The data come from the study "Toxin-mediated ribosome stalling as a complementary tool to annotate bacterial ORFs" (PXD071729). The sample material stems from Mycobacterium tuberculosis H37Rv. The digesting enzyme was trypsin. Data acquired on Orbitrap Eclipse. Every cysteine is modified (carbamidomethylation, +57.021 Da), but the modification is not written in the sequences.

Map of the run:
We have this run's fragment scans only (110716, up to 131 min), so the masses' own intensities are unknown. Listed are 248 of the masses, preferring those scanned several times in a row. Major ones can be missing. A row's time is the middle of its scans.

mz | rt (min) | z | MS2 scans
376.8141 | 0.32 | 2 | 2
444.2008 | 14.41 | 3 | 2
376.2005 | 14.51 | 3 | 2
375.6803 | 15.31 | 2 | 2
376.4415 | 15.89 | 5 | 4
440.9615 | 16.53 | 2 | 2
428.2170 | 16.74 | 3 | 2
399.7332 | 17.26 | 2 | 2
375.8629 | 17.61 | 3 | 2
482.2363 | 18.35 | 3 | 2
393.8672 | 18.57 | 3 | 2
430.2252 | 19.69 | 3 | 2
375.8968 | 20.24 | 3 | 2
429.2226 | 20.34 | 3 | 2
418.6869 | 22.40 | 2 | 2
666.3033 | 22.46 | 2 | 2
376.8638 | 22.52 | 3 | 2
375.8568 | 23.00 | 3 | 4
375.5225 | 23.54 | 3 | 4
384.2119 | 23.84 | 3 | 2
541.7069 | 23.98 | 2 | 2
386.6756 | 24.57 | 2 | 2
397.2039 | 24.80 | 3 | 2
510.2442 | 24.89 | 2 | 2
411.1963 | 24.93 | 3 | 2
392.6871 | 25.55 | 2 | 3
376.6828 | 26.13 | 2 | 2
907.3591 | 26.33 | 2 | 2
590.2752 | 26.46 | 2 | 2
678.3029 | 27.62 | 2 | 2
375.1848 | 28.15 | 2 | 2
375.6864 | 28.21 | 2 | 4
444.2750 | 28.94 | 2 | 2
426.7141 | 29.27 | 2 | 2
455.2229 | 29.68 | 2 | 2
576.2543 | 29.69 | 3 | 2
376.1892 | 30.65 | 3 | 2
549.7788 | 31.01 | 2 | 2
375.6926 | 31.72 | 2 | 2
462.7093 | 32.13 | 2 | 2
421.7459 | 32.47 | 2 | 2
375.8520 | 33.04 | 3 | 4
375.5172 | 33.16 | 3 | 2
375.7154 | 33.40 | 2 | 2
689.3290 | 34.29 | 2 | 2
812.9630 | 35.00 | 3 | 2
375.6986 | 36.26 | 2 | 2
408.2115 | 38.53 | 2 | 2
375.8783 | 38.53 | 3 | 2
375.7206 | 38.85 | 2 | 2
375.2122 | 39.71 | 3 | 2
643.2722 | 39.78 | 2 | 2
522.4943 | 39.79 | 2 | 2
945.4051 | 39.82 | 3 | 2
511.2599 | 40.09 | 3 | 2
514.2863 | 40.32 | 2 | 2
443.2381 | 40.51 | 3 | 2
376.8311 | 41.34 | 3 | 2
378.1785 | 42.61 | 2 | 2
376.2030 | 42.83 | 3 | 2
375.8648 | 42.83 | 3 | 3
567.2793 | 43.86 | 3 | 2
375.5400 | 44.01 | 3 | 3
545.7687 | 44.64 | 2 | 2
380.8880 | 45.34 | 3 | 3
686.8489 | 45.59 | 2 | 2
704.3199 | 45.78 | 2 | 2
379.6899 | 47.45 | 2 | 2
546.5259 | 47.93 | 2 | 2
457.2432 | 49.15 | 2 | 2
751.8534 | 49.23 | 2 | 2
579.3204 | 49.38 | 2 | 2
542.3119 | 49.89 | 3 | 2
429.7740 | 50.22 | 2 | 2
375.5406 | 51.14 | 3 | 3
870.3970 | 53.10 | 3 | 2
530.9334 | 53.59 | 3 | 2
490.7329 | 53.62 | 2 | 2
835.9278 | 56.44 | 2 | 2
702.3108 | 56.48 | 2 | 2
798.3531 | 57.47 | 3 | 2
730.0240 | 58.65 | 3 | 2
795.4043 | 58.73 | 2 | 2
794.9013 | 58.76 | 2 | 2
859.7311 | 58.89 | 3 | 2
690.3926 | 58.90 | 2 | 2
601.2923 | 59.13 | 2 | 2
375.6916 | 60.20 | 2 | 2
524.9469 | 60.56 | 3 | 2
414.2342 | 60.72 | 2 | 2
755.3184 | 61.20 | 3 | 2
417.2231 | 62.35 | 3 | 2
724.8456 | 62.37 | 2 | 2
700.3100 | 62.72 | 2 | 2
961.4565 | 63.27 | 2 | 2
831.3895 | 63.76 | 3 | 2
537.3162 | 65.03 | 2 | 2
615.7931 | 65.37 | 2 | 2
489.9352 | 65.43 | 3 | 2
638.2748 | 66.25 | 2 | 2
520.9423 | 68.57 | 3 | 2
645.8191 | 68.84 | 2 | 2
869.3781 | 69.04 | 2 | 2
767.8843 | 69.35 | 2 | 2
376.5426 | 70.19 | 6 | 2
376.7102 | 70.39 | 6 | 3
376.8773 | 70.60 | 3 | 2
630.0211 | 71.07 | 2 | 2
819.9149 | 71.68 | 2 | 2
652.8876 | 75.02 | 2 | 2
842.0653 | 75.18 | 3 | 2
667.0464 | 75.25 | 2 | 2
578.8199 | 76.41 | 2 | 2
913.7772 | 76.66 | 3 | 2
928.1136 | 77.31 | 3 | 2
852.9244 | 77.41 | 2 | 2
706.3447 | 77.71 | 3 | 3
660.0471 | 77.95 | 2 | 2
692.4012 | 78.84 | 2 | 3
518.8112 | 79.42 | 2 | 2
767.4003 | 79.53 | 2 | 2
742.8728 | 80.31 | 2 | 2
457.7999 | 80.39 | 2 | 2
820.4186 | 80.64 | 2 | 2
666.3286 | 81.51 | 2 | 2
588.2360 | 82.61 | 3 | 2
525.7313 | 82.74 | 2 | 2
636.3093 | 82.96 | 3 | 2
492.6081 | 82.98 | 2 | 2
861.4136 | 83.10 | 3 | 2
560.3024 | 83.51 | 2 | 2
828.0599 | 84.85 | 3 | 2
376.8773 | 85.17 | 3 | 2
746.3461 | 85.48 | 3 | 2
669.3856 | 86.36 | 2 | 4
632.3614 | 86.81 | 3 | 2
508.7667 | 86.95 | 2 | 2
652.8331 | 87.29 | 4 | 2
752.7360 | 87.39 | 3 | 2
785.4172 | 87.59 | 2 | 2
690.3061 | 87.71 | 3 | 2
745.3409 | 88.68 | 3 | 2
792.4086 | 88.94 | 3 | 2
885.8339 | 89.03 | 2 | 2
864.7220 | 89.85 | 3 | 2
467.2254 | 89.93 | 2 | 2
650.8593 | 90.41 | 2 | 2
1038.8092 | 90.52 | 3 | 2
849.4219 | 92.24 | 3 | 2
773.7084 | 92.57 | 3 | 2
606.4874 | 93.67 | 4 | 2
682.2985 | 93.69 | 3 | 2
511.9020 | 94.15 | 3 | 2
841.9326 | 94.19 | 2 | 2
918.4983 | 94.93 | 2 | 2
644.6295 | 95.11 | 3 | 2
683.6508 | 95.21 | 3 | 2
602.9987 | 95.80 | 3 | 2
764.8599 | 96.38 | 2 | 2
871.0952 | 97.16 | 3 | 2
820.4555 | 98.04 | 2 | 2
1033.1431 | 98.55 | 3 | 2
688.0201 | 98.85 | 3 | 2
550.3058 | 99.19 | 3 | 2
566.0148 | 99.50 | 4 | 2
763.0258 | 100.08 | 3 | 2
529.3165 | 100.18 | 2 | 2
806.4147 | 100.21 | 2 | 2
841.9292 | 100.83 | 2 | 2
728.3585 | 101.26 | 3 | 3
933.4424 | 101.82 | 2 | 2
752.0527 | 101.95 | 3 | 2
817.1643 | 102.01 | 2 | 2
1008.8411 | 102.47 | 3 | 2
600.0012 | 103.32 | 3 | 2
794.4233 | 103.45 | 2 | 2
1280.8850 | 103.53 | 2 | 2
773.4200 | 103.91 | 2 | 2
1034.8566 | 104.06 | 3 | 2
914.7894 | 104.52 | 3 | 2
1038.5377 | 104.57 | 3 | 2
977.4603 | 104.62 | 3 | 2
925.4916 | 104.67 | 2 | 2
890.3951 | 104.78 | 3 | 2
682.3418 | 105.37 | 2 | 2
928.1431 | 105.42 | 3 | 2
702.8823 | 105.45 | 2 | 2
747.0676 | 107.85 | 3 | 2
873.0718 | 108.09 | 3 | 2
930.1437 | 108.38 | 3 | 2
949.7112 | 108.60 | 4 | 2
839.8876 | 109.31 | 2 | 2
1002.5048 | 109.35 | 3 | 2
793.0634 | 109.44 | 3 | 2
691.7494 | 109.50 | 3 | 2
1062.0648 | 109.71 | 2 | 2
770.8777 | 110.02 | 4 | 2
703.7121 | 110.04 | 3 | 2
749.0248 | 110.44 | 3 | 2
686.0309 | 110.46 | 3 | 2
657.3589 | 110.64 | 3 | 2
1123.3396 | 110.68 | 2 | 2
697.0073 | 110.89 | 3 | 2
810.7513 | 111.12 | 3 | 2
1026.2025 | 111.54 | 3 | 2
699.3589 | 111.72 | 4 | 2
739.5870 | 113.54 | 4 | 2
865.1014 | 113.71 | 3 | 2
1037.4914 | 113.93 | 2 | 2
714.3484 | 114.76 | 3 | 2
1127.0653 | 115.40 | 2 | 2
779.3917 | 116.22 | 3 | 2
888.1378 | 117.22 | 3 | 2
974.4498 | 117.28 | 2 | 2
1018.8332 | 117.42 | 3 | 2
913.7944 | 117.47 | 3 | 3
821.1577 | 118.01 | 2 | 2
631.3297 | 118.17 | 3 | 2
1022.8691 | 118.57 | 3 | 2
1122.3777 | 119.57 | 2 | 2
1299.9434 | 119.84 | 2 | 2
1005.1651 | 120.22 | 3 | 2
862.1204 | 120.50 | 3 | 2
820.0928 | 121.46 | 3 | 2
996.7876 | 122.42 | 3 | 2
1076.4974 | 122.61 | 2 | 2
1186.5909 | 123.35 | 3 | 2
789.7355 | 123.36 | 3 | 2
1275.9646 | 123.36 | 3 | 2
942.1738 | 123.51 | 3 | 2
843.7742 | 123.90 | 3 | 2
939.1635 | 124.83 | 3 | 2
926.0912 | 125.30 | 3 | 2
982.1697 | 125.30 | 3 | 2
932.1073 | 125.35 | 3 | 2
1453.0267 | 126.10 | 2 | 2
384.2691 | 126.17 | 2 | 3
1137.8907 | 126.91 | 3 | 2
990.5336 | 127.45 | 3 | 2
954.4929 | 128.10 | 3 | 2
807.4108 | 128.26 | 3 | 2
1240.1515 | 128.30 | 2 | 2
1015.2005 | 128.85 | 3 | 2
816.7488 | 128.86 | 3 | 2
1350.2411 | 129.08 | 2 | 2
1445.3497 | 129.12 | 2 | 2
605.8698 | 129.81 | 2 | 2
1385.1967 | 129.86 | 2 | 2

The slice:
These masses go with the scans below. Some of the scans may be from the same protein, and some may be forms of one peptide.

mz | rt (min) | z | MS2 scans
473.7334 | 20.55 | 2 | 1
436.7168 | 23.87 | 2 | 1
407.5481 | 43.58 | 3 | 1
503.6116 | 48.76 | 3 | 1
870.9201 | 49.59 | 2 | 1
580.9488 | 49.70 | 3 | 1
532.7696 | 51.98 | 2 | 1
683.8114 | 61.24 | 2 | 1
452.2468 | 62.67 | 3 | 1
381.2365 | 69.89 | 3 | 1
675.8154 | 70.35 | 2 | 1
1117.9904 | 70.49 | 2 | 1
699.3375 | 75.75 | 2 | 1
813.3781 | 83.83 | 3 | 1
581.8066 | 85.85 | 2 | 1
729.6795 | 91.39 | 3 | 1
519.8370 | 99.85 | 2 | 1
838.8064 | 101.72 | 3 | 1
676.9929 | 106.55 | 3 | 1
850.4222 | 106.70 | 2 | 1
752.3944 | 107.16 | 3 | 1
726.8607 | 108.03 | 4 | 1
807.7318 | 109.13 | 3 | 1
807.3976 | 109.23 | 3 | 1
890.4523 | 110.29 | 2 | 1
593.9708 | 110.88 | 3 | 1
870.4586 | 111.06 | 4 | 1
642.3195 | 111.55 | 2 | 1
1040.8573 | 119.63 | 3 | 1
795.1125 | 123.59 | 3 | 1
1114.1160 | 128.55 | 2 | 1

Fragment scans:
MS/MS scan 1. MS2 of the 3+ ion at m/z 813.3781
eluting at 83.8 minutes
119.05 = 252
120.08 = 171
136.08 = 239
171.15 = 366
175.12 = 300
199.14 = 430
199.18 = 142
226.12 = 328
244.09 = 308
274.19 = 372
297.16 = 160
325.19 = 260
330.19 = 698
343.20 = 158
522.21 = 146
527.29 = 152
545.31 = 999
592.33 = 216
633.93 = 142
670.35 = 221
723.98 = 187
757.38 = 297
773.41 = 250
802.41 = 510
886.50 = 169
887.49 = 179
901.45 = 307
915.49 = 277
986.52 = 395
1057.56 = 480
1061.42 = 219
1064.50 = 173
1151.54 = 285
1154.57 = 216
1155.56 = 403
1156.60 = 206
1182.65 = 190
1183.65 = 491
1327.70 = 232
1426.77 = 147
ID: PCGTDGSVGTELISYGSPDPSSVR
Confidence: 90%
Protein: Long-chain-fatty-acid--AMP ligase FadD26 (fadD26, P9WQ43)
Assignments: 545.31 y5 | 274.19 y2 | 901.45 y9 | 175.12 y1 | 757.38 y7 | 1151.54 y11 | 136.08 Imm-Y | 1061.42 b11 | 1064.50 y10 | 527.29 y5-H2O

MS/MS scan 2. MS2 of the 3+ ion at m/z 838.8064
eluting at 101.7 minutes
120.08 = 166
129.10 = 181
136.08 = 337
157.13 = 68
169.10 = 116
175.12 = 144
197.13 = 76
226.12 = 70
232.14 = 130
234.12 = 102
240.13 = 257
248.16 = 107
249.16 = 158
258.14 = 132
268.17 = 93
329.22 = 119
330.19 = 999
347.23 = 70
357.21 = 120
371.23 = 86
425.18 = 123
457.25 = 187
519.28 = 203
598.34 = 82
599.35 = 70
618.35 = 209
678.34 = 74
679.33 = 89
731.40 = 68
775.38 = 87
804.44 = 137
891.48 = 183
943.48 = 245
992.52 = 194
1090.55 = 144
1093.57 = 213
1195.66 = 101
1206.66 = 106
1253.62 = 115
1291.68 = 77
ID: VSAVLQDSKPVAILTTSSVVGDVTK
Confidence: 99%
Protein: Long-chain-fatty-acid--AMP ligase FadD26 (fadD26, P9WQ43)
Assignments: 240.13 b3-H2O | 1093.57 y11 | 618.35 y6 | 519.28 y5 | 992.52 y10 | 891.48 y9 | 129.10 y1-H2O | 804.44 y8 | 258.14 b3 | 357.21 b4 | 329.22 y3-H2O | 169.10 b2-H2O | 248.16 y2 | 1206.66 y12 | 1195.66 b12 | 268.17 internal PVA | 371.23 internal SAVL | 598.34 b12++ | 347.23 y3

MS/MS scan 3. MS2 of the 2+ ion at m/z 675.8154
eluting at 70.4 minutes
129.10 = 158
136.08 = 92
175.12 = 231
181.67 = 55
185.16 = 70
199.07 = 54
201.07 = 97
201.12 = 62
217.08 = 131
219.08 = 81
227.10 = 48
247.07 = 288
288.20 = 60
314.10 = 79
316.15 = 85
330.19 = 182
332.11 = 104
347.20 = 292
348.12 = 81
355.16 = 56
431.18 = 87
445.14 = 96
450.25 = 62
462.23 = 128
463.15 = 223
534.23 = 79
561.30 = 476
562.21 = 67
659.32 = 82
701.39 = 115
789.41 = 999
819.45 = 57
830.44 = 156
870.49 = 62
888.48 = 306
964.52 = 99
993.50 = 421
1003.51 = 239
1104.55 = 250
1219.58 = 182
ID: MDTDVLDVDTAR
Confidence: 99%
Protein: UPF0047 protein Rv2556c (Rv2556c, P9WFP9)
Assignments: 789.41 y7 | 561.30 y5 | 888.48 y8 | 347.20 y3 | 247.07 b2 | 1104.55 y10 | 1003.51 y9 | 175.12 y1 | 463.15 b4 | 1219.58 y11 | 217.08 internal DT | 462.23 y4 | 332.11 internal DTD | 445.14 b4-H2O | 431.18 internal DTDV | 316.15 internal TDV | 348.12 b3 | 219.08 a2 | 314.10 internal DTD-H2O | 534.23 a5 | 562.21 b5 | 199.07 internal DT-H2O

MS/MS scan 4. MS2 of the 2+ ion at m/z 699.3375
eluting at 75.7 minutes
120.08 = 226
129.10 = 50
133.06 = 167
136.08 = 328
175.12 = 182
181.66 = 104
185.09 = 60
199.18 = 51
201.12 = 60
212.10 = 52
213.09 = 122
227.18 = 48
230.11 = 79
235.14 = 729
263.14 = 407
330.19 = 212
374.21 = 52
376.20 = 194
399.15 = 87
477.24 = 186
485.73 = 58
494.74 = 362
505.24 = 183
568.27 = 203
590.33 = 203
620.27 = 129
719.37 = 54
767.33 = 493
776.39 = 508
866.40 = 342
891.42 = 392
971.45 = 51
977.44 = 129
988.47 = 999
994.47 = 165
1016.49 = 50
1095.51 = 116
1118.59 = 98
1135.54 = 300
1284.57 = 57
ID: YVFPDGELTGSGR
Confidence: 99%
Protein: Probable fatty acid methyltransferase Rv3720 (Rv3720, O69687)
Assignments: 988.47 y10 | 235.14 a2 | 776.39 y8 | 263.14 b2 | 891.42 y9 | 494.74 y10++ | 136.08 Imm-Y | 1135.54 y11 | 120.08 Imm-F | 568.27 y11++ | 590.33 y6 | 376.20 y4 | 477.24 y5 | 175.12 y1 | 213.09 internal PD | 399.15 internal PDGE | 185.09 internal PD-CO | 485.73 y10-H2O++ | 719.37 y7 | 971.45 y10-NH3
Another precursor seems to contribute: LGMTQVFDESNR (2+), giving 505.24 y4 | 620.27 y5 | 767.33 y6 | 866.40 y7 | 994.47 y8 | 1095.51 y9

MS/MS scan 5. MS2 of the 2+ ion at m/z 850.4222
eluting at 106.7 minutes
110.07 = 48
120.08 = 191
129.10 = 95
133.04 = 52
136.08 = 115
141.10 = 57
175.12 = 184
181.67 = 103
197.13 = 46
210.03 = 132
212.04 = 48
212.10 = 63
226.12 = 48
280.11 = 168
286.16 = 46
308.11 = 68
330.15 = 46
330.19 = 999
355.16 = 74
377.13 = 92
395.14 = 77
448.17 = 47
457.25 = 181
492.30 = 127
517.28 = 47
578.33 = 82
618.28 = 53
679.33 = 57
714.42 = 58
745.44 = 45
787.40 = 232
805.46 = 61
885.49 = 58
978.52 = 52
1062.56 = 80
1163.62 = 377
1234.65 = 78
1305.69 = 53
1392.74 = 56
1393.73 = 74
ID: CFSAAPNFAFELAVR
Confidence: 90%
Protein: Long-chain-fatty-acid--AMP ligase FadD26 (fadD26, P9WQ43)
Assignments: 1163.62 y10 | 120.08 Imm-F | 175.12 y1 | 280.11 a2 | 377.13 b3-H2O | 1234.65 y11 | 395.14 b3 | 1393.73 y13 M+1 | 308.11 b2 | 805.46 y7 | 1392.74 y13 | 1305.69 y12 | 133.04 a1 | 448.17 b4-H2O

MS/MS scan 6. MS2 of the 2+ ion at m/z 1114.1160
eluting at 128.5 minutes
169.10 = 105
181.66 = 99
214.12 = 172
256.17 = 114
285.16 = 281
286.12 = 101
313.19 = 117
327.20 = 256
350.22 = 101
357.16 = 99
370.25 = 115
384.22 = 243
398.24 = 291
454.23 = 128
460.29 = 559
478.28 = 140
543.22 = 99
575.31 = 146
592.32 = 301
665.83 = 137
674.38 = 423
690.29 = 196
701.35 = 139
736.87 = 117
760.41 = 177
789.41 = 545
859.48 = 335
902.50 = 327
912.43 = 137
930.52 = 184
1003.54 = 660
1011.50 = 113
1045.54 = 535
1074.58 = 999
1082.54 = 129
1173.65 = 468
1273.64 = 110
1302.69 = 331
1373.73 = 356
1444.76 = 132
ID: AAAIAVPDDITEQLVAIIEFK
Confidence: 60%
Alternatives: something unlisted (prob. 40%)
Protein: Long-chain-fatty-acid--AMP ligase FadD26 (fadD26, P9WQ43), if the peptide is right
Assignments: 398.24 b5 | 327.20 b4 | 214.12 b3 | 370.25 a5
Another precursor seems to contribute: VLHQNPAVADPMGAAFDYAAEVATIDVDALTR (3+), giving 350.22 b3 | 460.29 y4 | 478.28 b4 | 575.31 y5 | 592.32 b5 | 674.38 y6 | 760.41 b7 | 789.41 y7 | 859.48 b8 | 902.50 y8 | 930.52 b9 | 1003.54 y9 | 1045.54 b10 | 1074.58 y10 | 1173.65 y11 | 1273.64 b12 | 1302.69 y12 | 1373.73 y13 | 1444.76 y14

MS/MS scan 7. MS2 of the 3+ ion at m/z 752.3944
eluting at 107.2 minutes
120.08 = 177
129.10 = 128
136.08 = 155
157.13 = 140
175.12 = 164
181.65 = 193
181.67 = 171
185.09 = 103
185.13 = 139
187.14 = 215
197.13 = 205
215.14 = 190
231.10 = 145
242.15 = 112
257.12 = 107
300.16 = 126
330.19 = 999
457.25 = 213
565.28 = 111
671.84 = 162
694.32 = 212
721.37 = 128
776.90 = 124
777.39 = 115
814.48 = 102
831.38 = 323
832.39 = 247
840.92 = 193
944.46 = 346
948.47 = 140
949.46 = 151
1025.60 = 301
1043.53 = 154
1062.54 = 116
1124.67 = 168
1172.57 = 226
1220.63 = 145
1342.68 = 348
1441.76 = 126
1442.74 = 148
ID: ITTEIQQVGLEVLHEENFR
Confidence: 99%
Protein: Probable fatty acid methyltransferase Rv3720 (Rv3720, O69687)
Assignments: 1342.68 y11 | 944.46 y7 | 831.38 y6 | 1172.57 y9 | 187.14 a2 | 694.32 y5 | 197.13 b2-H2O | 840.92 y14-NH3++ | 215.14 b2 | 120.08 Imm-F | 175.12 y1 | 671.84 y11++ | 1043.53 y8 | 231.10 internal TE | 721.37 y12++ | 300.16 internal GLE | 1441.76 y12 | 776.90 y13-NH3++ | 1062.54 y18-H2O++ | 242.15 internal IQ | 565.28 y4 | 257.12 internal QQ

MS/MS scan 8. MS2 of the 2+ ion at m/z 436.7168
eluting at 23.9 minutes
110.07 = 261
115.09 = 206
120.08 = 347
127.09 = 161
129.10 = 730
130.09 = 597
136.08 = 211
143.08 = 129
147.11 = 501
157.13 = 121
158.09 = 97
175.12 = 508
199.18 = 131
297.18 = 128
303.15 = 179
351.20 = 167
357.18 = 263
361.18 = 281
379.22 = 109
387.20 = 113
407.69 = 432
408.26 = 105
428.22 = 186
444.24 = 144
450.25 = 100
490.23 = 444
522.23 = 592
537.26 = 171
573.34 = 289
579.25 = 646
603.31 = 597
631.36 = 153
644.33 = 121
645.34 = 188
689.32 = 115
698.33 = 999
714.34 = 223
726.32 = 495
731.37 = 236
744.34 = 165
ID: YRSDGFK
Confidence: 75%
Alternatives: something unlisted (prob. 25%)
Protein: Long-chain-fatty-acid--AMP ligase FadD26 (fadD26, P9WQ43), if the peptide is right
Assignments: 698.33 a6 | 129.10 y1-H2O | 579.25 b5 | 130.09 y1-NH3 | 522.23 b4 | 147.11 y1 | 726.32 b6 | 120.08 Imm-F | 136.08 Imm-Y | 303.15 b2-NH3 | 351.20 y3

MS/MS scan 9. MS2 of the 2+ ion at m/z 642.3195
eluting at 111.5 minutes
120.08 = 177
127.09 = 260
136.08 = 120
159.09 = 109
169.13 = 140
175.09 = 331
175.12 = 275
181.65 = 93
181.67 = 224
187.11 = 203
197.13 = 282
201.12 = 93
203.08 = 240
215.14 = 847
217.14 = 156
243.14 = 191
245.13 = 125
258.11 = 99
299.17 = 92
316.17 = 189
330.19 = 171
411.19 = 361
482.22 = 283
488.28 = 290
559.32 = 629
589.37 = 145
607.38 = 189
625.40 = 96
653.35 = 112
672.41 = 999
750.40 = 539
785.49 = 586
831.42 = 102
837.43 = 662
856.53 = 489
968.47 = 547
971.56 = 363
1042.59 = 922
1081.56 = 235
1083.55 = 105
ID: AMLMSPMSFLR
Confidence: 99%
Protein: Long-chain-fatty-acid--AMP ligase FadD26 (fadD26, P9WQ43)
Assignments: 837.43 y7 | 968.47 y8 | 750.40 y6 | 175.09 a2 | 175.12 y1 | 203.08 b2 | 1081.56 y9 | 316.17 b3 | 120.08 Imm-F | 653.35 y5
Another precursor seems to contribute: EIADALLAALER (2+), giving 243.14 b2 | 488.28 y4 | 559.32 y5 | 672.41 y6 | 785.49 y7 | 856.53 y8 | 971.56 y9 | 1042.59 y10

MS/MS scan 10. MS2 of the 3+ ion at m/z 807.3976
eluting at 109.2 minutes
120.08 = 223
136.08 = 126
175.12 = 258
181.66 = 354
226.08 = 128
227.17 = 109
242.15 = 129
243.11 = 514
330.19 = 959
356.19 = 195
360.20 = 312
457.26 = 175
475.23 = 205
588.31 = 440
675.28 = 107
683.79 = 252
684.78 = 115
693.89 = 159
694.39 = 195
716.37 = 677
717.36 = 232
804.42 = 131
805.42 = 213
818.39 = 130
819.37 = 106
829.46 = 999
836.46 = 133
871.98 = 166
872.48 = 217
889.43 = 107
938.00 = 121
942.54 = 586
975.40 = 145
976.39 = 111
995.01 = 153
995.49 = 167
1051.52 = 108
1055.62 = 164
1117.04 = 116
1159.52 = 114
ID: TSDQDMAGLDLRDVVGIVSGSER
Confidence: 90%
Protein: Long-chain-fatty-acid--AMP ligase FadD26 (fadD26, P9WQ43)
Assignments: 175.12 y1 | 872.48 y17++ M+1 | 694.39 y13++ M+1 | 871.98 y17++ | 693.89 y13++ | 995.01 y19++ | 836.46 y16++ | 804.42 y8

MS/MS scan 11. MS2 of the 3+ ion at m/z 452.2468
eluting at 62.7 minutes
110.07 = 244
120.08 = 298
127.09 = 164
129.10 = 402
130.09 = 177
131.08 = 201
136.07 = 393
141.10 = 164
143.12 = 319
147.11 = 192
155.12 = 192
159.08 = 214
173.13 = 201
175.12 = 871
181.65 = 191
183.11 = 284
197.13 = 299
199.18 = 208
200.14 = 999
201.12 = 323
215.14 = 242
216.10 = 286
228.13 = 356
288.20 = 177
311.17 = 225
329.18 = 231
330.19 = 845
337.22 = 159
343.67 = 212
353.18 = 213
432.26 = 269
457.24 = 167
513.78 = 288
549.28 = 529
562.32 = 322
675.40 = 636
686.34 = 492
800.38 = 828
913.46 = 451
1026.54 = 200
ID: TGGLLLNHCITR
Confidence: 99%
Protein: Probable fatty acid methyltransferase Rv3720 (Rv3720, O69687)
Assignments: 200.14 internal LN-CO | 175.12 y1 | 800.38 y6 | 549.28 y4 | 686.34 y5 | 913.46 y7 | 228.13 internal LN | 197.13 internal IT-H2O | 513.78 y8++ | 216.10 b3 | 110.07 Imm-H | 215.14 internal IT | 329.18 b4 | 311.17 b4-H2O | 159.08 b2 | 343.67 y5++ | 131.08 a2 | 1026.54 y8 | 457.24 y7++

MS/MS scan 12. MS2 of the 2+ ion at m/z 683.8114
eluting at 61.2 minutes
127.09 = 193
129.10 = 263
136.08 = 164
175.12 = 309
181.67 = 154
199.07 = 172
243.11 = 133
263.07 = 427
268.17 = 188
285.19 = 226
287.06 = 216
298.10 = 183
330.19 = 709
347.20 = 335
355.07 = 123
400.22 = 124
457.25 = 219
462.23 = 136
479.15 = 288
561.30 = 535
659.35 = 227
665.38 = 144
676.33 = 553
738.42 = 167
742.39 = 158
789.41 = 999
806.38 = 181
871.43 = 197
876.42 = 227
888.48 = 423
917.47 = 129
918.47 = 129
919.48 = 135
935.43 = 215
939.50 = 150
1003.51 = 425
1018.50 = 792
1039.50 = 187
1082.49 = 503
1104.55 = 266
Compared with scan 3, the neutral mass is about 15.99 Da heavier. The peaks in common include that scan's y1, y3, y4, y5, y7, y8, y9 and y10. Moved by the same mass: scan 3's b2 to 263.07, b4 to 479.15.
ID: M(+15.99)DTDVLDVDTAR
Confidence: 99%
Protein: UPF0047 protein Rv2556c (Rv2556c, P9WFP9)
Assignments: 789.41 y7 | 676.33 y6 | 561.30 y5 | 263.07 b2 | 1003.51 y9 | 888.48 y8 | 347.20 y3 | 175.12 y1 | 479.15 b4 | 1104.55 y10 | 199.07 b2-CH4SO | 462.23 y4

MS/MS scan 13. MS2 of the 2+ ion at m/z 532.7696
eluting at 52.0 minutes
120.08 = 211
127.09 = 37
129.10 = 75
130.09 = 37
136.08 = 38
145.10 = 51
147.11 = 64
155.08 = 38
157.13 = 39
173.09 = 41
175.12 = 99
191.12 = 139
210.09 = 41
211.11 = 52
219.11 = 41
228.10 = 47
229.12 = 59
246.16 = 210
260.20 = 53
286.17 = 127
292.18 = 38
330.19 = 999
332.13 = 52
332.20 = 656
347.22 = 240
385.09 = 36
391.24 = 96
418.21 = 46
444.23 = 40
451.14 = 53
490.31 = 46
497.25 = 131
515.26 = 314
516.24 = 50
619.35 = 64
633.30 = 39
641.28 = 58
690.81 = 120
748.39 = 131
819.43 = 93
ID: GSTAEEVMLK
Confidence: 90%
Protein: Long-chain-fatty-acid--AMP ligase FadD26 (fadD26, P9WQ43)
Assignments: 748.39 y6 | 391.24 y3 | 819.43 y7 | 129.10 y1-H2O | 619.35 y5 | 147.11 y1 | 260.20 y2 | 228.10 b3-H2O | 490.31 y4 | 130.09 y1-NH3

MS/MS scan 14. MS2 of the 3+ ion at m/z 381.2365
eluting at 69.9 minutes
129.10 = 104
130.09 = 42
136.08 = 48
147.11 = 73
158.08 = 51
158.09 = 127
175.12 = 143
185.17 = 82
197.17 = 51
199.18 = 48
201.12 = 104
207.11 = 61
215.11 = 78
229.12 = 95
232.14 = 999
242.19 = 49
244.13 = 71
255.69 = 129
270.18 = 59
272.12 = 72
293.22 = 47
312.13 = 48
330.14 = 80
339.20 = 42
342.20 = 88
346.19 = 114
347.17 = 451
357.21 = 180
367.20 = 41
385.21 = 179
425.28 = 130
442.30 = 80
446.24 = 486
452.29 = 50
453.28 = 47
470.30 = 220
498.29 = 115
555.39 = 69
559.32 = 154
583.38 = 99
ID: IKDLLIVDGR
Confidence: 99%
Protein: Long-chain-fatty-acid--AMP ligase FadD26 (fadD26, P9WQ43)
Assignments: 232.14 y2 | 446.24 y4 | 347.17 y3 | 470.30 b4 | 357.21 b3 | 385.21 internal IVDG | 559.32 y5 | 175.12 y1 | 158.09 y1-NH3 | 201.12 internal DL-CO | 583.38 b5 | 229.12 internal DL | 342.20 internal DLL | 442.30 a4 | 330.14 y3-NH3 | 215.11 y2-NH3 | 272.12 internal VDG | 244.13 internal KD | 555.39 a5 | 452.29 b4-H2O | 242.19 b2 | 453.28 b4-NH3 | 339.20 b3-H2O

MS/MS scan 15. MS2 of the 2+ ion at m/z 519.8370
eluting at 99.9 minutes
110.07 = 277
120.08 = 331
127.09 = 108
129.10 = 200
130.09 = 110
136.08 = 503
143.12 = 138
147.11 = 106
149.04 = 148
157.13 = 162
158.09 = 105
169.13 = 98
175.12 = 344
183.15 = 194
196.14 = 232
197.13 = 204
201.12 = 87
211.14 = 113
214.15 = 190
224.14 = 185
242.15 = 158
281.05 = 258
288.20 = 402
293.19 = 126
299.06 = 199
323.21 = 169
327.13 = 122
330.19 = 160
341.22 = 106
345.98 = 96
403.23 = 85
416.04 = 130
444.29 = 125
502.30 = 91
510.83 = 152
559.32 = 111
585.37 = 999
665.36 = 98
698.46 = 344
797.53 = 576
ID: QLVLPLISR
Confidence: 99%
Protein: Osmosensory protein A (OprA, O33361)
Assignments: 585.37 y5 | 797.53 y7 | 175.12 y1 | 698.46 y6 | 183.15 internal LP-CO | 214.15 a2 | 224.14 b2-H2O | 323.21 b3-H2O | 242.15 b2 | 510.83 p-H2O++ | 293.19 y5++ | 211.14 internal LP | 341.22 b3 | 158.09 y1-NH3 | 201.12 internal IS

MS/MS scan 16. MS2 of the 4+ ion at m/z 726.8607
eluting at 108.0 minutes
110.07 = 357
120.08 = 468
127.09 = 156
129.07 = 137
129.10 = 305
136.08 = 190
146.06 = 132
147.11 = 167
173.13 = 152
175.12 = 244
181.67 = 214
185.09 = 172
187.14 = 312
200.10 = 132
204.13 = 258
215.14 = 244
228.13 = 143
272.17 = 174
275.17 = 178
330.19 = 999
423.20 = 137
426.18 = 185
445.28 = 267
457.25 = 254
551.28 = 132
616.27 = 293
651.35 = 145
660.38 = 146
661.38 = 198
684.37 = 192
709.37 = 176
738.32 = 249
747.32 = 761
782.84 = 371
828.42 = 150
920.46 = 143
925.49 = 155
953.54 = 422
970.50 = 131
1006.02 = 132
ID: HSDYRDVAETGFDAVSSIGLTEHIGVK isolated at M+1
Confidence: 60%
Alternatives: something unlisted (prob. 40%)
Protein: Probable fatty acid methyltransferase Rv3720 (Rv3720, O69687), if the peptide is right
Assignments: 747.32 b13++ | 120.08 Imm-F | 953.54 y9 | 782.84 b14++ | 110.07 Imm-H | 129.10 y1-H2O | 616.27 b11++ | 738.32 b13-H2O++ | 661.38 y13-H2O++ | 136.08 Imm-Y | 147.11 y1 | 228.13 y6+++

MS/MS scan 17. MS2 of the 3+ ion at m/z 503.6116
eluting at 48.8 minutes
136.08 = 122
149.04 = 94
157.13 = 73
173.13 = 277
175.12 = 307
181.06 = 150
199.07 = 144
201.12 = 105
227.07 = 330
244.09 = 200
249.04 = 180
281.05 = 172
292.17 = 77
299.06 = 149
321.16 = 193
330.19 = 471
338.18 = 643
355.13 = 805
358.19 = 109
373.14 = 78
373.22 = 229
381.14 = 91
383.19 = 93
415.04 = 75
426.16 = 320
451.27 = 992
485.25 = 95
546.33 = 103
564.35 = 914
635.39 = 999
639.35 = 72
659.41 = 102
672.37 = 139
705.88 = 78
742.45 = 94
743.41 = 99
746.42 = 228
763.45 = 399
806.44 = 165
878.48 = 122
ID: VDQLQHATEALRK
Confidence: 60%
Alternatives: something unlisted (prob. 40%)
Protein: Mycoketide-CoA synthase (pks12, I6XD69), if the peptide is right
Assignments: 639.35 y11-NH3++
Another precursor seems to contribute: EDQALIYR (2+), giving 175.12 y1 | 338.18 y2 | 373.14 b3 | 451.27 y3 | 564.35 y4 | 635.39 y5 | 763.45 y6 | 878.48 y7

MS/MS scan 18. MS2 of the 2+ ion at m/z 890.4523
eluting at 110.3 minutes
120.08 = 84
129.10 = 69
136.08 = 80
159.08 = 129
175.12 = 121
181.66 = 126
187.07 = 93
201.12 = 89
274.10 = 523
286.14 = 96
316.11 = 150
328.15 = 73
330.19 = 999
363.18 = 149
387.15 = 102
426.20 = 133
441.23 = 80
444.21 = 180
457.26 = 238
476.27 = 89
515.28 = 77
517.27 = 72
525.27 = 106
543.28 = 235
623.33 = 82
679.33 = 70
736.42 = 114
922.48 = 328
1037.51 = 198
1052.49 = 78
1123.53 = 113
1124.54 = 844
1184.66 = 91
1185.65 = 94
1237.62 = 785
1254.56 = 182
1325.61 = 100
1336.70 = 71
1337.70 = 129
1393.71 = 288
ID: TGDLGVISDGELFIMGR
Confidence: 99%
Protein: Long-chain-fatty-acid--AMP ligase FadD26 (fadD26, P9WQ43)
Assignments: 1124.54 y10 | 1237.62 y11 | 274.10 b3 | 922.48 y8 | 1393.71 y13 | 543.28 b6 | 1037.51 y9 | 444.21 b5 | 363.18 y3 | 426.20 b5-H2O | 159.08 b2 | 175.12 y1 | 736.42 y6 | 525.27 b6-H2O | 286.14 internal GDL | 187.07 internal GE | 476.27 y4 | 201.12 internal IS | 120.08 Imm-F | 623.33 y5 | 515.28 a6 | 1336.70 y12

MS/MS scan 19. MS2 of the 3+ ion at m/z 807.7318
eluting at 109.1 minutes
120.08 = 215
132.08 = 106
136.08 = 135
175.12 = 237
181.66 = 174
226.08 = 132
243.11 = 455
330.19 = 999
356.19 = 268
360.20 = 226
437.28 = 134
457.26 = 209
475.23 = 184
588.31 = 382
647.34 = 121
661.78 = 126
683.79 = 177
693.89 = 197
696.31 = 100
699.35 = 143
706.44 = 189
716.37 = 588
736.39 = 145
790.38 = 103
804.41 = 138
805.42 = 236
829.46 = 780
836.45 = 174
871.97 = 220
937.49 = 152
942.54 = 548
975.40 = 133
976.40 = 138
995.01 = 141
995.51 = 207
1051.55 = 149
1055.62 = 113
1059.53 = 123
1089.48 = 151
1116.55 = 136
ID: TSDQDMAGLDLRDVVGIVSGSER isolated at M+1
Confidence: 90%
Protein: Long-chain-fatty-acid--AMP ligase FadD26 (fadD26, P9WQ43)
Assignments: 175.12 y1 | 805.42 y8 M+1 | 871.97 y17++ | 995.51 y19++ M+1 | 693.89 y13++ | 836.45 y16++ | 937.49 y18++ | 995.01 y19++ | 804.41 y8 | 1116.55 y21++

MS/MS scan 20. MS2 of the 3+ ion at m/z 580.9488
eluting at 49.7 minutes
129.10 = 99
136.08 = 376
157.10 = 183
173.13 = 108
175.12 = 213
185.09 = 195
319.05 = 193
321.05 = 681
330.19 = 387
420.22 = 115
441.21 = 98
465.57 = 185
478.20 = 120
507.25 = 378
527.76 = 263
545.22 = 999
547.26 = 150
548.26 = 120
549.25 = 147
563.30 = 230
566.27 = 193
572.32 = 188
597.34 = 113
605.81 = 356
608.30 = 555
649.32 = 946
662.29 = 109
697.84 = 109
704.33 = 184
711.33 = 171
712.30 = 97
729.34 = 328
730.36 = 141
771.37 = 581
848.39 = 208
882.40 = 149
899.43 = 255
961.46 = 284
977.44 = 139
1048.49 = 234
ID: QHTGAAYLQYTSGSTR
Confidence: 99%
Protein: Long-chain-fatty-acid--AMP ligase FadD26 (fadD26, P9WQ43)
Assignments: 771.37 y7 | 608.30 y6 | 507.25 y5 | 136.08 Imm-Y | 729.34 b7 | 899.43 y8 | 175.12 y1 | 566.27 b6 | 711.33 b7-H2O | 882.40 y8-NH3 | 549.25 b6-NH3 | 478.20 b5-NH3 | 548.26 b6-H2O | 420.22 y4 | 441.21 y8-H2O++ | 712.30 b7-NH3
Another precursor seems to contribute: SPESVDGWER (2+), giving 185.09 b2 | 547.26 y4 | 662.29 y5 | 848.39 y7 | 977.44 y8

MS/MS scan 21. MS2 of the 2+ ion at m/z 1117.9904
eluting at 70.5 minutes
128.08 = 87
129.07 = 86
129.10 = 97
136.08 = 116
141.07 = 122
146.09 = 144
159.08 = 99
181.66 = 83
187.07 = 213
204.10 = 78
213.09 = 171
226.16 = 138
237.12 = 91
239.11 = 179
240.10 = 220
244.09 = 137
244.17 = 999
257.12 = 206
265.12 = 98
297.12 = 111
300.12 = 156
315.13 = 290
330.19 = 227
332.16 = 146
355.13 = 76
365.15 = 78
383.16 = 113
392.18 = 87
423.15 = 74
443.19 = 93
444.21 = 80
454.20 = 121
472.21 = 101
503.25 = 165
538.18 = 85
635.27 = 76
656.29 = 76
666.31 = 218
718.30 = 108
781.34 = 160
ID: ADQQPDSTAYTYIDYGSDPK
Confidence: 90%
Protein: Long-chain-fatty-acid--AMP ligase FadD26 (fadD26, P9WQ43)
Assignments: 244.17 y2 | 315.13 b3 | 666.31 y6 | 187.07 b2 | 257.12 internal QQ | 213.09 internal PD | 503.25 y5 | 781.34 y7 | 300.12 internal PDS | 226.16 y2-H2O | 244.09 internal DQ | 136.08 Imm-Y | 297.12 b3-H2O | 472.21 internal PDSTA | 159.08 a2 | 265.12 internal YT | 129.10 y1-H2O | 443.19 b4 | 237.12 internal YT-CO | 392.18 internal YID | 635.27 internal PDSTAY | 423.15 internal DYGS

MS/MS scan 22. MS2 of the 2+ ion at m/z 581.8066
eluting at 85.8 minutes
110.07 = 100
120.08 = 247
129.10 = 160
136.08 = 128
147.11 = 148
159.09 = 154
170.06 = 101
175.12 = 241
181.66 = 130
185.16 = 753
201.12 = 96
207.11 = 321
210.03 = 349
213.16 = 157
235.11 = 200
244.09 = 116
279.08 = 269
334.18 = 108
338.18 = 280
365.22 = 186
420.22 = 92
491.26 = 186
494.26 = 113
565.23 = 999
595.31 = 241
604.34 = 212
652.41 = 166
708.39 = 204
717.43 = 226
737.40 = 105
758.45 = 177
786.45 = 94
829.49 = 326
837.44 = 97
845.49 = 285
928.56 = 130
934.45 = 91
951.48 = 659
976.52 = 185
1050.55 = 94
ID: WMQLLATSGR
Confidence: 99%
Protein: Long-chain-fatty-acid--AMP ligase FadD26 (fadD26, P9WQ43)
Assignments: 845.49 y8 | 175.12 y1 | 717.43 y7 | 604.34 y6 | 491.26 y5 | 976.52 y9 | 159.09 Imm-W | 420.22 y4

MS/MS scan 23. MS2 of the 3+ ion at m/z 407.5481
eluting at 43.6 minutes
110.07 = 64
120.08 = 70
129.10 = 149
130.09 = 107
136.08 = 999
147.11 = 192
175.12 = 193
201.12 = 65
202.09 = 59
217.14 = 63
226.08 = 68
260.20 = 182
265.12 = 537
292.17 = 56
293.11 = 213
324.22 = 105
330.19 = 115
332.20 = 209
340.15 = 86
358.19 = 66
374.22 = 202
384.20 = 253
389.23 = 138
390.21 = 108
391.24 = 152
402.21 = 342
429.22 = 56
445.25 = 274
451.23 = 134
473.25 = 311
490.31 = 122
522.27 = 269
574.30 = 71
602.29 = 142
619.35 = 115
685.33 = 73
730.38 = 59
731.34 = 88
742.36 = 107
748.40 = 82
Relative to scan 13, this peptide measures about 156.10 Da heavier. Shared peaks include that scan's y1, y2, y3, y4, y5 and y6.
ID: RGSTAEEVMLK
Confidence: 99%
Protein: Long-chain-fatty-acid--AMP ligase FadD26 (fadD26, P9WQ43)
Assignments: 402.21 b4 | 473.25 b5 | 445.25 a5 | 384.20 b4-H2O | 374.22 y3-NH3 | 147.11 y1 | 260.20 y2 | 391.24 y3 | 129.10 y1-H2O | 602.29 b6 | 490.31 y4 | 619.35 y5 | 130.09 y1-NH3 | 731.34 b7 | 748.40 y6 | 574.30 a6 | 730.38 y6-H2O
Another precursor seems to contribute: AGYAFER (2+), giving 175.12 y1 | 451.23 y3 | 522.27 y4 | 685.33 y5 | 742.36 y6

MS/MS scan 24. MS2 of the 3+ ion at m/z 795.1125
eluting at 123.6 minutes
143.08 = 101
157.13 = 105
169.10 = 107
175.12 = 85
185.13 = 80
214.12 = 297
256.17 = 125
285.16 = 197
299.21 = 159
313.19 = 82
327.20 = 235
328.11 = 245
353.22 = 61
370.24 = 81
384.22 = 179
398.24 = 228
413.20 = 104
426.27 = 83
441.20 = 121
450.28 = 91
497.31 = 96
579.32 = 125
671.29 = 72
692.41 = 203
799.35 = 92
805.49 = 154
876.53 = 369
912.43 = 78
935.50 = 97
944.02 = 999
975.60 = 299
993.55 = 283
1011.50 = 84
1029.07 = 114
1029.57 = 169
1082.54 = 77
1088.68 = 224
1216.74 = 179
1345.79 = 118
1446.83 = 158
ID: AAAIAVPDDITEQLVAIIEFKR
Confidence: 99%
Protein: Long-chain-fatty-acid--AMP ligase FadD26 (fadD26, P9WQ43)
Assignments: 944.02 y16++ | 876.53 y7 | 975.60 y8 | 214.12 b3 | 993.55 y17++ | 328.11 internal PDD | 327.20 b4 | 398.24 b5 | 1088.68 y9 | 692.41 y5 | 1216.74 y10 | 1029.57 y18++ M+1 | 299.21 a4 | 1446.83 y12 | 805.49 y6 | 579.32 y4 | 256.17 internal AAI | 441.20 internal PDDI | 1345.79 y11 | 1029.07 y18++ | 157.13 internal AI-CO | 143.08 b2 | 935.50 y16-NH3++ | 497.31 b6 | 450.28 y3 | 175.12 y1 | 370.24 a5 | 185.13 internal AI | 671.29 internal PDDITE

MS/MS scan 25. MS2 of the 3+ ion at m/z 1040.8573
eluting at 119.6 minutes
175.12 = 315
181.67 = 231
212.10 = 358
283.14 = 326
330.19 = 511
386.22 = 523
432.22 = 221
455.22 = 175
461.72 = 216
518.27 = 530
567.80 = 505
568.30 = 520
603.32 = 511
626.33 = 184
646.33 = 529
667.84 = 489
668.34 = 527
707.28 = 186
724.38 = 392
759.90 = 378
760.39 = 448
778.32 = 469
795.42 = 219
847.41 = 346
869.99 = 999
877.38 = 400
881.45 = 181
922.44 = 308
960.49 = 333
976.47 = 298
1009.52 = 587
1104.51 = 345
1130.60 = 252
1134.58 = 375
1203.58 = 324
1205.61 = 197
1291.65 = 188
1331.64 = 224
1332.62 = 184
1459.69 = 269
ID: RGPDAPGAAELVAELAAAGAQVQVVACDAADR isolated at M+1
Confidence: 99%
Protein: Mycoketide-CoA synthase (pks12, I6XD69)
Assignments: 518.27 b11++ | 668.34 b14++ M+1 | 568.30 b12++ M+1 | 603.32 b13++ | 567.80 b12++ | 667.84 b14++ | 778.32 y7 | 877.38 y8 | 724.38 b15++ | 759.90 b16++ | 1134.58 b12 | 1104.51 y10 | 1203.58 y11 | 175.12 y1 | 922.44 b10 | 1459.69 y14 | 1331.64 y12 | 432.22 y4 | 795.42 b17++ | 461.72 b10++ | 1205.61 b13 | 707.28 y6

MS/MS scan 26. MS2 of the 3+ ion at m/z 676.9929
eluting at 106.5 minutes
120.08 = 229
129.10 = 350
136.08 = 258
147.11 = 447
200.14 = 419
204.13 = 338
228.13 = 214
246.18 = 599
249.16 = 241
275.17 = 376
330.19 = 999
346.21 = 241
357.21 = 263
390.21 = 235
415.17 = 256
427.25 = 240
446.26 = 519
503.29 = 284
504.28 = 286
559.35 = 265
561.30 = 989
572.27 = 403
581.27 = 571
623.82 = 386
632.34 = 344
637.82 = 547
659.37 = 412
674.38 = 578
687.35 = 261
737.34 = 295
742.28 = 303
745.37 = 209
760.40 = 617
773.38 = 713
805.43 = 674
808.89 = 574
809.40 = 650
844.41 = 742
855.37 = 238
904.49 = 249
ID: NHYPDDIEATIQEITGGR
Confidence: 90%
Protein: Long-chain-fatty-acid--AMP ligase FadD26 (fadD26, P9WQ43)
Assignments: 760.40 y7 | 632.34 y6 | 742.28 b6 | 503.29 y5 | 136.08 Imm-Y | 415.17 b3 | 855.37 b7 | 390.21 y4
Another precursor seems to contribute: INHVHTGGNSSGIVDGAALVMIGSAAAGK (4+), giving 147.11 y1 | 204.13 y2 | 228.13 b2 | 275.17 y3 | 346.21 y4 | 561.30 y7 | 674.38 y8 | 805.43 y9

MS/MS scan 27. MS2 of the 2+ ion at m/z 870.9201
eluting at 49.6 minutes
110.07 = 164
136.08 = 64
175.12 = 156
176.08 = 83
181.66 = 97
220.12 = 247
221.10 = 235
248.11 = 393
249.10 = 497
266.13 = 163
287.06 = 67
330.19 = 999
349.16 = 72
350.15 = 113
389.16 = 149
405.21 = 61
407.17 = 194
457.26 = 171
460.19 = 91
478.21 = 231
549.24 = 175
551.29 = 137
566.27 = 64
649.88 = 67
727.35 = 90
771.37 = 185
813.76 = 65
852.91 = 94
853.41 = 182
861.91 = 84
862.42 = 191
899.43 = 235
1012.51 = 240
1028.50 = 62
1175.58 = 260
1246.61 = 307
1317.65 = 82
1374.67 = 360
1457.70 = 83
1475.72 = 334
The same neutral mass as scan 20, in a different charge state and at about the same time. Shared peaks include that scan's b6, y1, y7 and y8.
ID: QHTGAAYLQYTSGSTR
Confidence: 99%
Protein: Long-chain-fatty-acid--AMP ligase FadD26 (fadD26, P9WQ43)
Assignments: 249.10 b2-NH3 | 248.11 b2-H2O | 1374.67 y13 | 1475.72 y14 | 1246.61 y11 | 1175.58 y10 | 1012.51 y9 | 899.43 y8 | 478.21 b5-NH3 | 407.17 b4-NH3 | 771.37 y7 | 549.24 b6-NH3 | 110.07 Imm-H | 266.13 b2 | 175.12 y1 | 350.15 b3-NH3 | 861.91 p-H2O++ | 1457.70 y14-H2O | 1317.65 y12 | 349.16 b3-H2O | 136.08 Imm-Y | 566.27 b6

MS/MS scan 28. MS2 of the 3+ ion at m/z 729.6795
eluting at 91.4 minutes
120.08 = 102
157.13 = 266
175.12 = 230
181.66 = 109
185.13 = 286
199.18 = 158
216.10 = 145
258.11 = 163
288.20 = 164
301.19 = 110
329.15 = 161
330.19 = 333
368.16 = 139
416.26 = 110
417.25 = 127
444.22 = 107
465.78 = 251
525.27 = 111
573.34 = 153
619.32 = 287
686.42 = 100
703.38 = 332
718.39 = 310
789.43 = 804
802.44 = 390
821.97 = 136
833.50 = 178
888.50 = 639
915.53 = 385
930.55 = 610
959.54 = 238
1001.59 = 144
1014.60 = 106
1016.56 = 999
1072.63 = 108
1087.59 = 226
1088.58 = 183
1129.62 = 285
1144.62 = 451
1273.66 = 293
ID: FTAYDGSTAGQDDATLGLDLR
Confidence: 90%
Protein: Probable fatty acid methyltransferase Rv3720 (Rv3720, O69687)
Assignments: 1273.66 y12 | 175.12 y1 | 288.20 y2 | 573.34 y5 | 120.08 Imm-F | 686.42 y6
Another precursor seems to contribute: IAEGAGAVAVMALER (2+), giving 185.13 b2 | 619.32 y5 | 718.39 y6 | 789.43 y7 | 888.50 y8 | 959.54 y9 | 1016.56 y10 | 1087.59 y11 | 1144.62 y12

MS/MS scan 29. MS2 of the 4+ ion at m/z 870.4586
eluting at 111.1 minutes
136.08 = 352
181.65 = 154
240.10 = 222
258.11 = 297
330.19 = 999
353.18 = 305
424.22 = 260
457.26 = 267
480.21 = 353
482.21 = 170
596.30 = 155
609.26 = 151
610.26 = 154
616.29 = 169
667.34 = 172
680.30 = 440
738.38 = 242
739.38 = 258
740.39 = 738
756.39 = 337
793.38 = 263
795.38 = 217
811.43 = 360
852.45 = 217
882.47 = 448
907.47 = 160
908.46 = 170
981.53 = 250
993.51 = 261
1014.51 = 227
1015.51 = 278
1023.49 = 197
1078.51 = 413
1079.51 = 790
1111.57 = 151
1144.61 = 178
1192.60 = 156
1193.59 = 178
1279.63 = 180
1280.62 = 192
ID: FAPYNLSPTAIRPSYGLAEATLYVAAPEAGAAPK isolated at M+1
Confidence: 60%
Alternatives: something unlisted (prob. 40%)
Protein: Long-chain-fatty-acid--AMP ligase FadD26 (fadD26, P9WQ43), if the peptide is right
Assignments: 740.39 y8 | 882.47 y10 | 811.43 y9 | 136.08 Imm-Y | 258.11 internal EAG | 793.38 b7 | 981.53 y11 | 240.10 internal EAG-H2O | 1144.61 y12

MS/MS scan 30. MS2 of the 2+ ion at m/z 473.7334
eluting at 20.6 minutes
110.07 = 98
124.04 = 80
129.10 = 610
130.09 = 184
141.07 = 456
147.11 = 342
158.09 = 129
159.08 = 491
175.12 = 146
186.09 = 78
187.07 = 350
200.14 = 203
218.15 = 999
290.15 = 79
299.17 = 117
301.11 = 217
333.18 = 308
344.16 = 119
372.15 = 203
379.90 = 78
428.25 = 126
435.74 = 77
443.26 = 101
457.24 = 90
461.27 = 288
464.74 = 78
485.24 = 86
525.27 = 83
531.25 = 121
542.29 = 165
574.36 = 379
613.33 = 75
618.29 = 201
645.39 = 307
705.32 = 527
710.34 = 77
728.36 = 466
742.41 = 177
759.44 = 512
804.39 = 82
ID: AAVSSSGPDR
Confidence: 99%
Protein: Mycoketide-CoA synthase (pks12, I6XD69)
Assignments: 705.32 y7 | 618.29 y6 | 175.12 y1 | 158.09 y1-NH3 | 531.25 y5 | 344.16 y7-H2O++ | 485.24 b6-H2O | 804.39 y8 | 290.15 y2
Another precursor seems to contribute: GENALKDAK (2+), giving 147.11 y1 | 187.07 b2 | 218.15 y2 | 301.11 b3 | 333.18 y3 | 372.15 b4 | 461.27 y4 | 574.36 y5 | 613.33 b6 | 645.39 y6 | 728.36 b7 | 759.44 y7

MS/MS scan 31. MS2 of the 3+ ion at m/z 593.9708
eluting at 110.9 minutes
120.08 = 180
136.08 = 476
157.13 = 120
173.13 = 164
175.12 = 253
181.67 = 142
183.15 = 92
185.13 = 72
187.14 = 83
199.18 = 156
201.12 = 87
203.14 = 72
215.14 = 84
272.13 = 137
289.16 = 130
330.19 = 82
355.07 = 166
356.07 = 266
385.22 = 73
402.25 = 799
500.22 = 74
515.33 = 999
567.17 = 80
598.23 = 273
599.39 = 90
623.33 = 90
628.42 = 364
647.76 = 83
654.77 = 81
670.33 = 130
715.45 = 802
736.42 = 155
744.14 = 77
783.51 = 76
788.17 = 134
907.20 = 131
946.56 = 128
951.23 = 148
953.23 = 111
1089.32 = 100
Same neutral mass as scan 18, at another charge. The peaks in common include that scan's y1, y5 and y6.
ID: TGDLGVISDGELFIMGR
Confidence: 60%
Alternatives: something unlisted (prob. 40%)
Protein: Long-chain-fatty-acid--AMP ligase FadD26 (fadD26, P9WQ43), if the peptide is right
Assignments: 175.12 y1 | 120.08 Imm-F | 736.42 y6 | 623.33 y5

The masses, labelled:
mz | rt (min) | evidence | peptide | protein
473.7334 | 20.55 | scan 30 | AAVSSSGPDR | pks12
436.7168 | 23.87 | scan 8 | YRSDGFK (uncertain) | fadD26, if the peptide is right
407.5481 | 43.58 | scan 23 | RGSTAEEVMLK | fadD26
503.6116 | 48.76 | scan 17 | VDQLQHATEALRK (uncertain) | pks12, if the peptide is right
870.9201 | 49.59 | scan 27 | QHTGAAYLQYTSGSTR | fadD26
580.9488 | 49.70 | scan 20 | QHTGAAYLQYTSGSTR | fadD26
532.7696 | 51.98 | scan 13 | GSTAEEVMLK | fadD26
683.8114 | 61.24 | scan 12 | M(+15.99)DTDVLDVDTAR | Rv2556c
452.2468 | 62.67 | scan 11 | TGGLLLNHCITR | Rv3720
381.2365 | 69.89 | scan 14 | IKDLLIVDGR | fadD26
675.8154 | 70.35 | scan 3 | MDTDVLDVDTAR | Rv2556c
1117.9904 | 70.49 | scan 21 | ADQQPDSTAYTYIDYGSDPK | fadD26
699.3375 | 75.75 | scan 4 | YVFPDGELTGSGR | Rv3720
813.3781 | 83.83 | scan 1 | PCGTDGSVGTELISYGSPDPSSVR | fadD26
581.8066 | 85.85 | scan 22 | WMQLLATSGR | fadD26
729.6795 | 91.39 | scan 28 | FTAYDGSTAGQDDATLGLDLR | Rv3720
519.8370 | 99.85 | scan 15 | QLVLPLISR | OprA
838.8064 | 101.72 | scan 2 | VSAVLQDSKPVAILTTSSVVGDVTK | fadD26
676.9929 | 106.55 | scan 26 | NHYPDDIEATIQEITGGR | fadD26
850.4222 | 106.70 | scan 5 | CFSAAPNFAFELAVR | fadD26
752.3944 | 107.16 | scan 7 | ITTEIQQVGLEVLHEENFR | Rv3720
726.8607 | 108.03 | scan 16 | HSDYRDVAETGFDAVSSIGLTEHIGVK isolated at M+1 (uncertain) | Rv3720, if the peptide is right
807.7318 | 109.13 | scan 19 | TSDQDMAGLDLRDVVGIVSGSER isolated at M+1 | fadD26
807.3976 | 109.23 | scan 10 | TSDQDMAGLDLRDVVGIVSGSER | fadD26
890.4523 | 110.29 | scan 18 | TGDLGVISDGELFIMGR | fadD26
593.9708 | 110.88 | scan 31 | TGDLGVISDGELFIMGR (uncertain) | fadD26, if the peptide is right
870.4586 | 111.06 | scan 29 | FAPYNLSPTAIRPSYGLAEATLYVAAPEAGAAPK isolated at M+1 (uncertain) | fadD26, if the peptide is right
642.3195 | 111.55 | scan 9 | AMLMSPMSFLR | fadD26
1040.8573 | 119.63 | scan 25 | RGPDAPGAAELVAELAAAGAQVQVVACDAADR isolated at M+1 | pks12
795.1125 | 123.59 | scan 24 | AAAIAVPDDITEQLVAIIEFKR | fadD26
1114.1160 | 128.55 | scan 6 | AAAIAVPDDITEQLVAIIEFK (uncertain) | fadD26, if the peptide is right

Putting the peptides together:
- Scans 1, 2, 5, 9, 10, 13, 14, 18, 19, 20, 21, 22, 23, 24, 26 and 27: 14 peptides of Long-chain-fatty-acid--AMP ligase FadD26 (fadD26, P9WQ43). These scans cover residues 16-35, 106-130, 163-178, 239-249, 254-278, 280-302, 364-387 and 446-523 of its 583 residues. Scans 6, 8, 29 and 31 may belong here too.
- Scans 4, 7, 11 and 28: 4 peptides of Probable fatty acid methyltransferase Rv3720 (Rv3720, O69687). These scans cover residues 25-45, 294-305 and 321-352 of its 427 residues. Scan 16 may belong here too.
- Scans 25 and 30: 2 peptides of Mycoketide-CoA synthase (pks12, I6XD69). These scans cover residues 1714-1745 and 3216-3225 of its 4151 residues. Scan 17 may belong here too.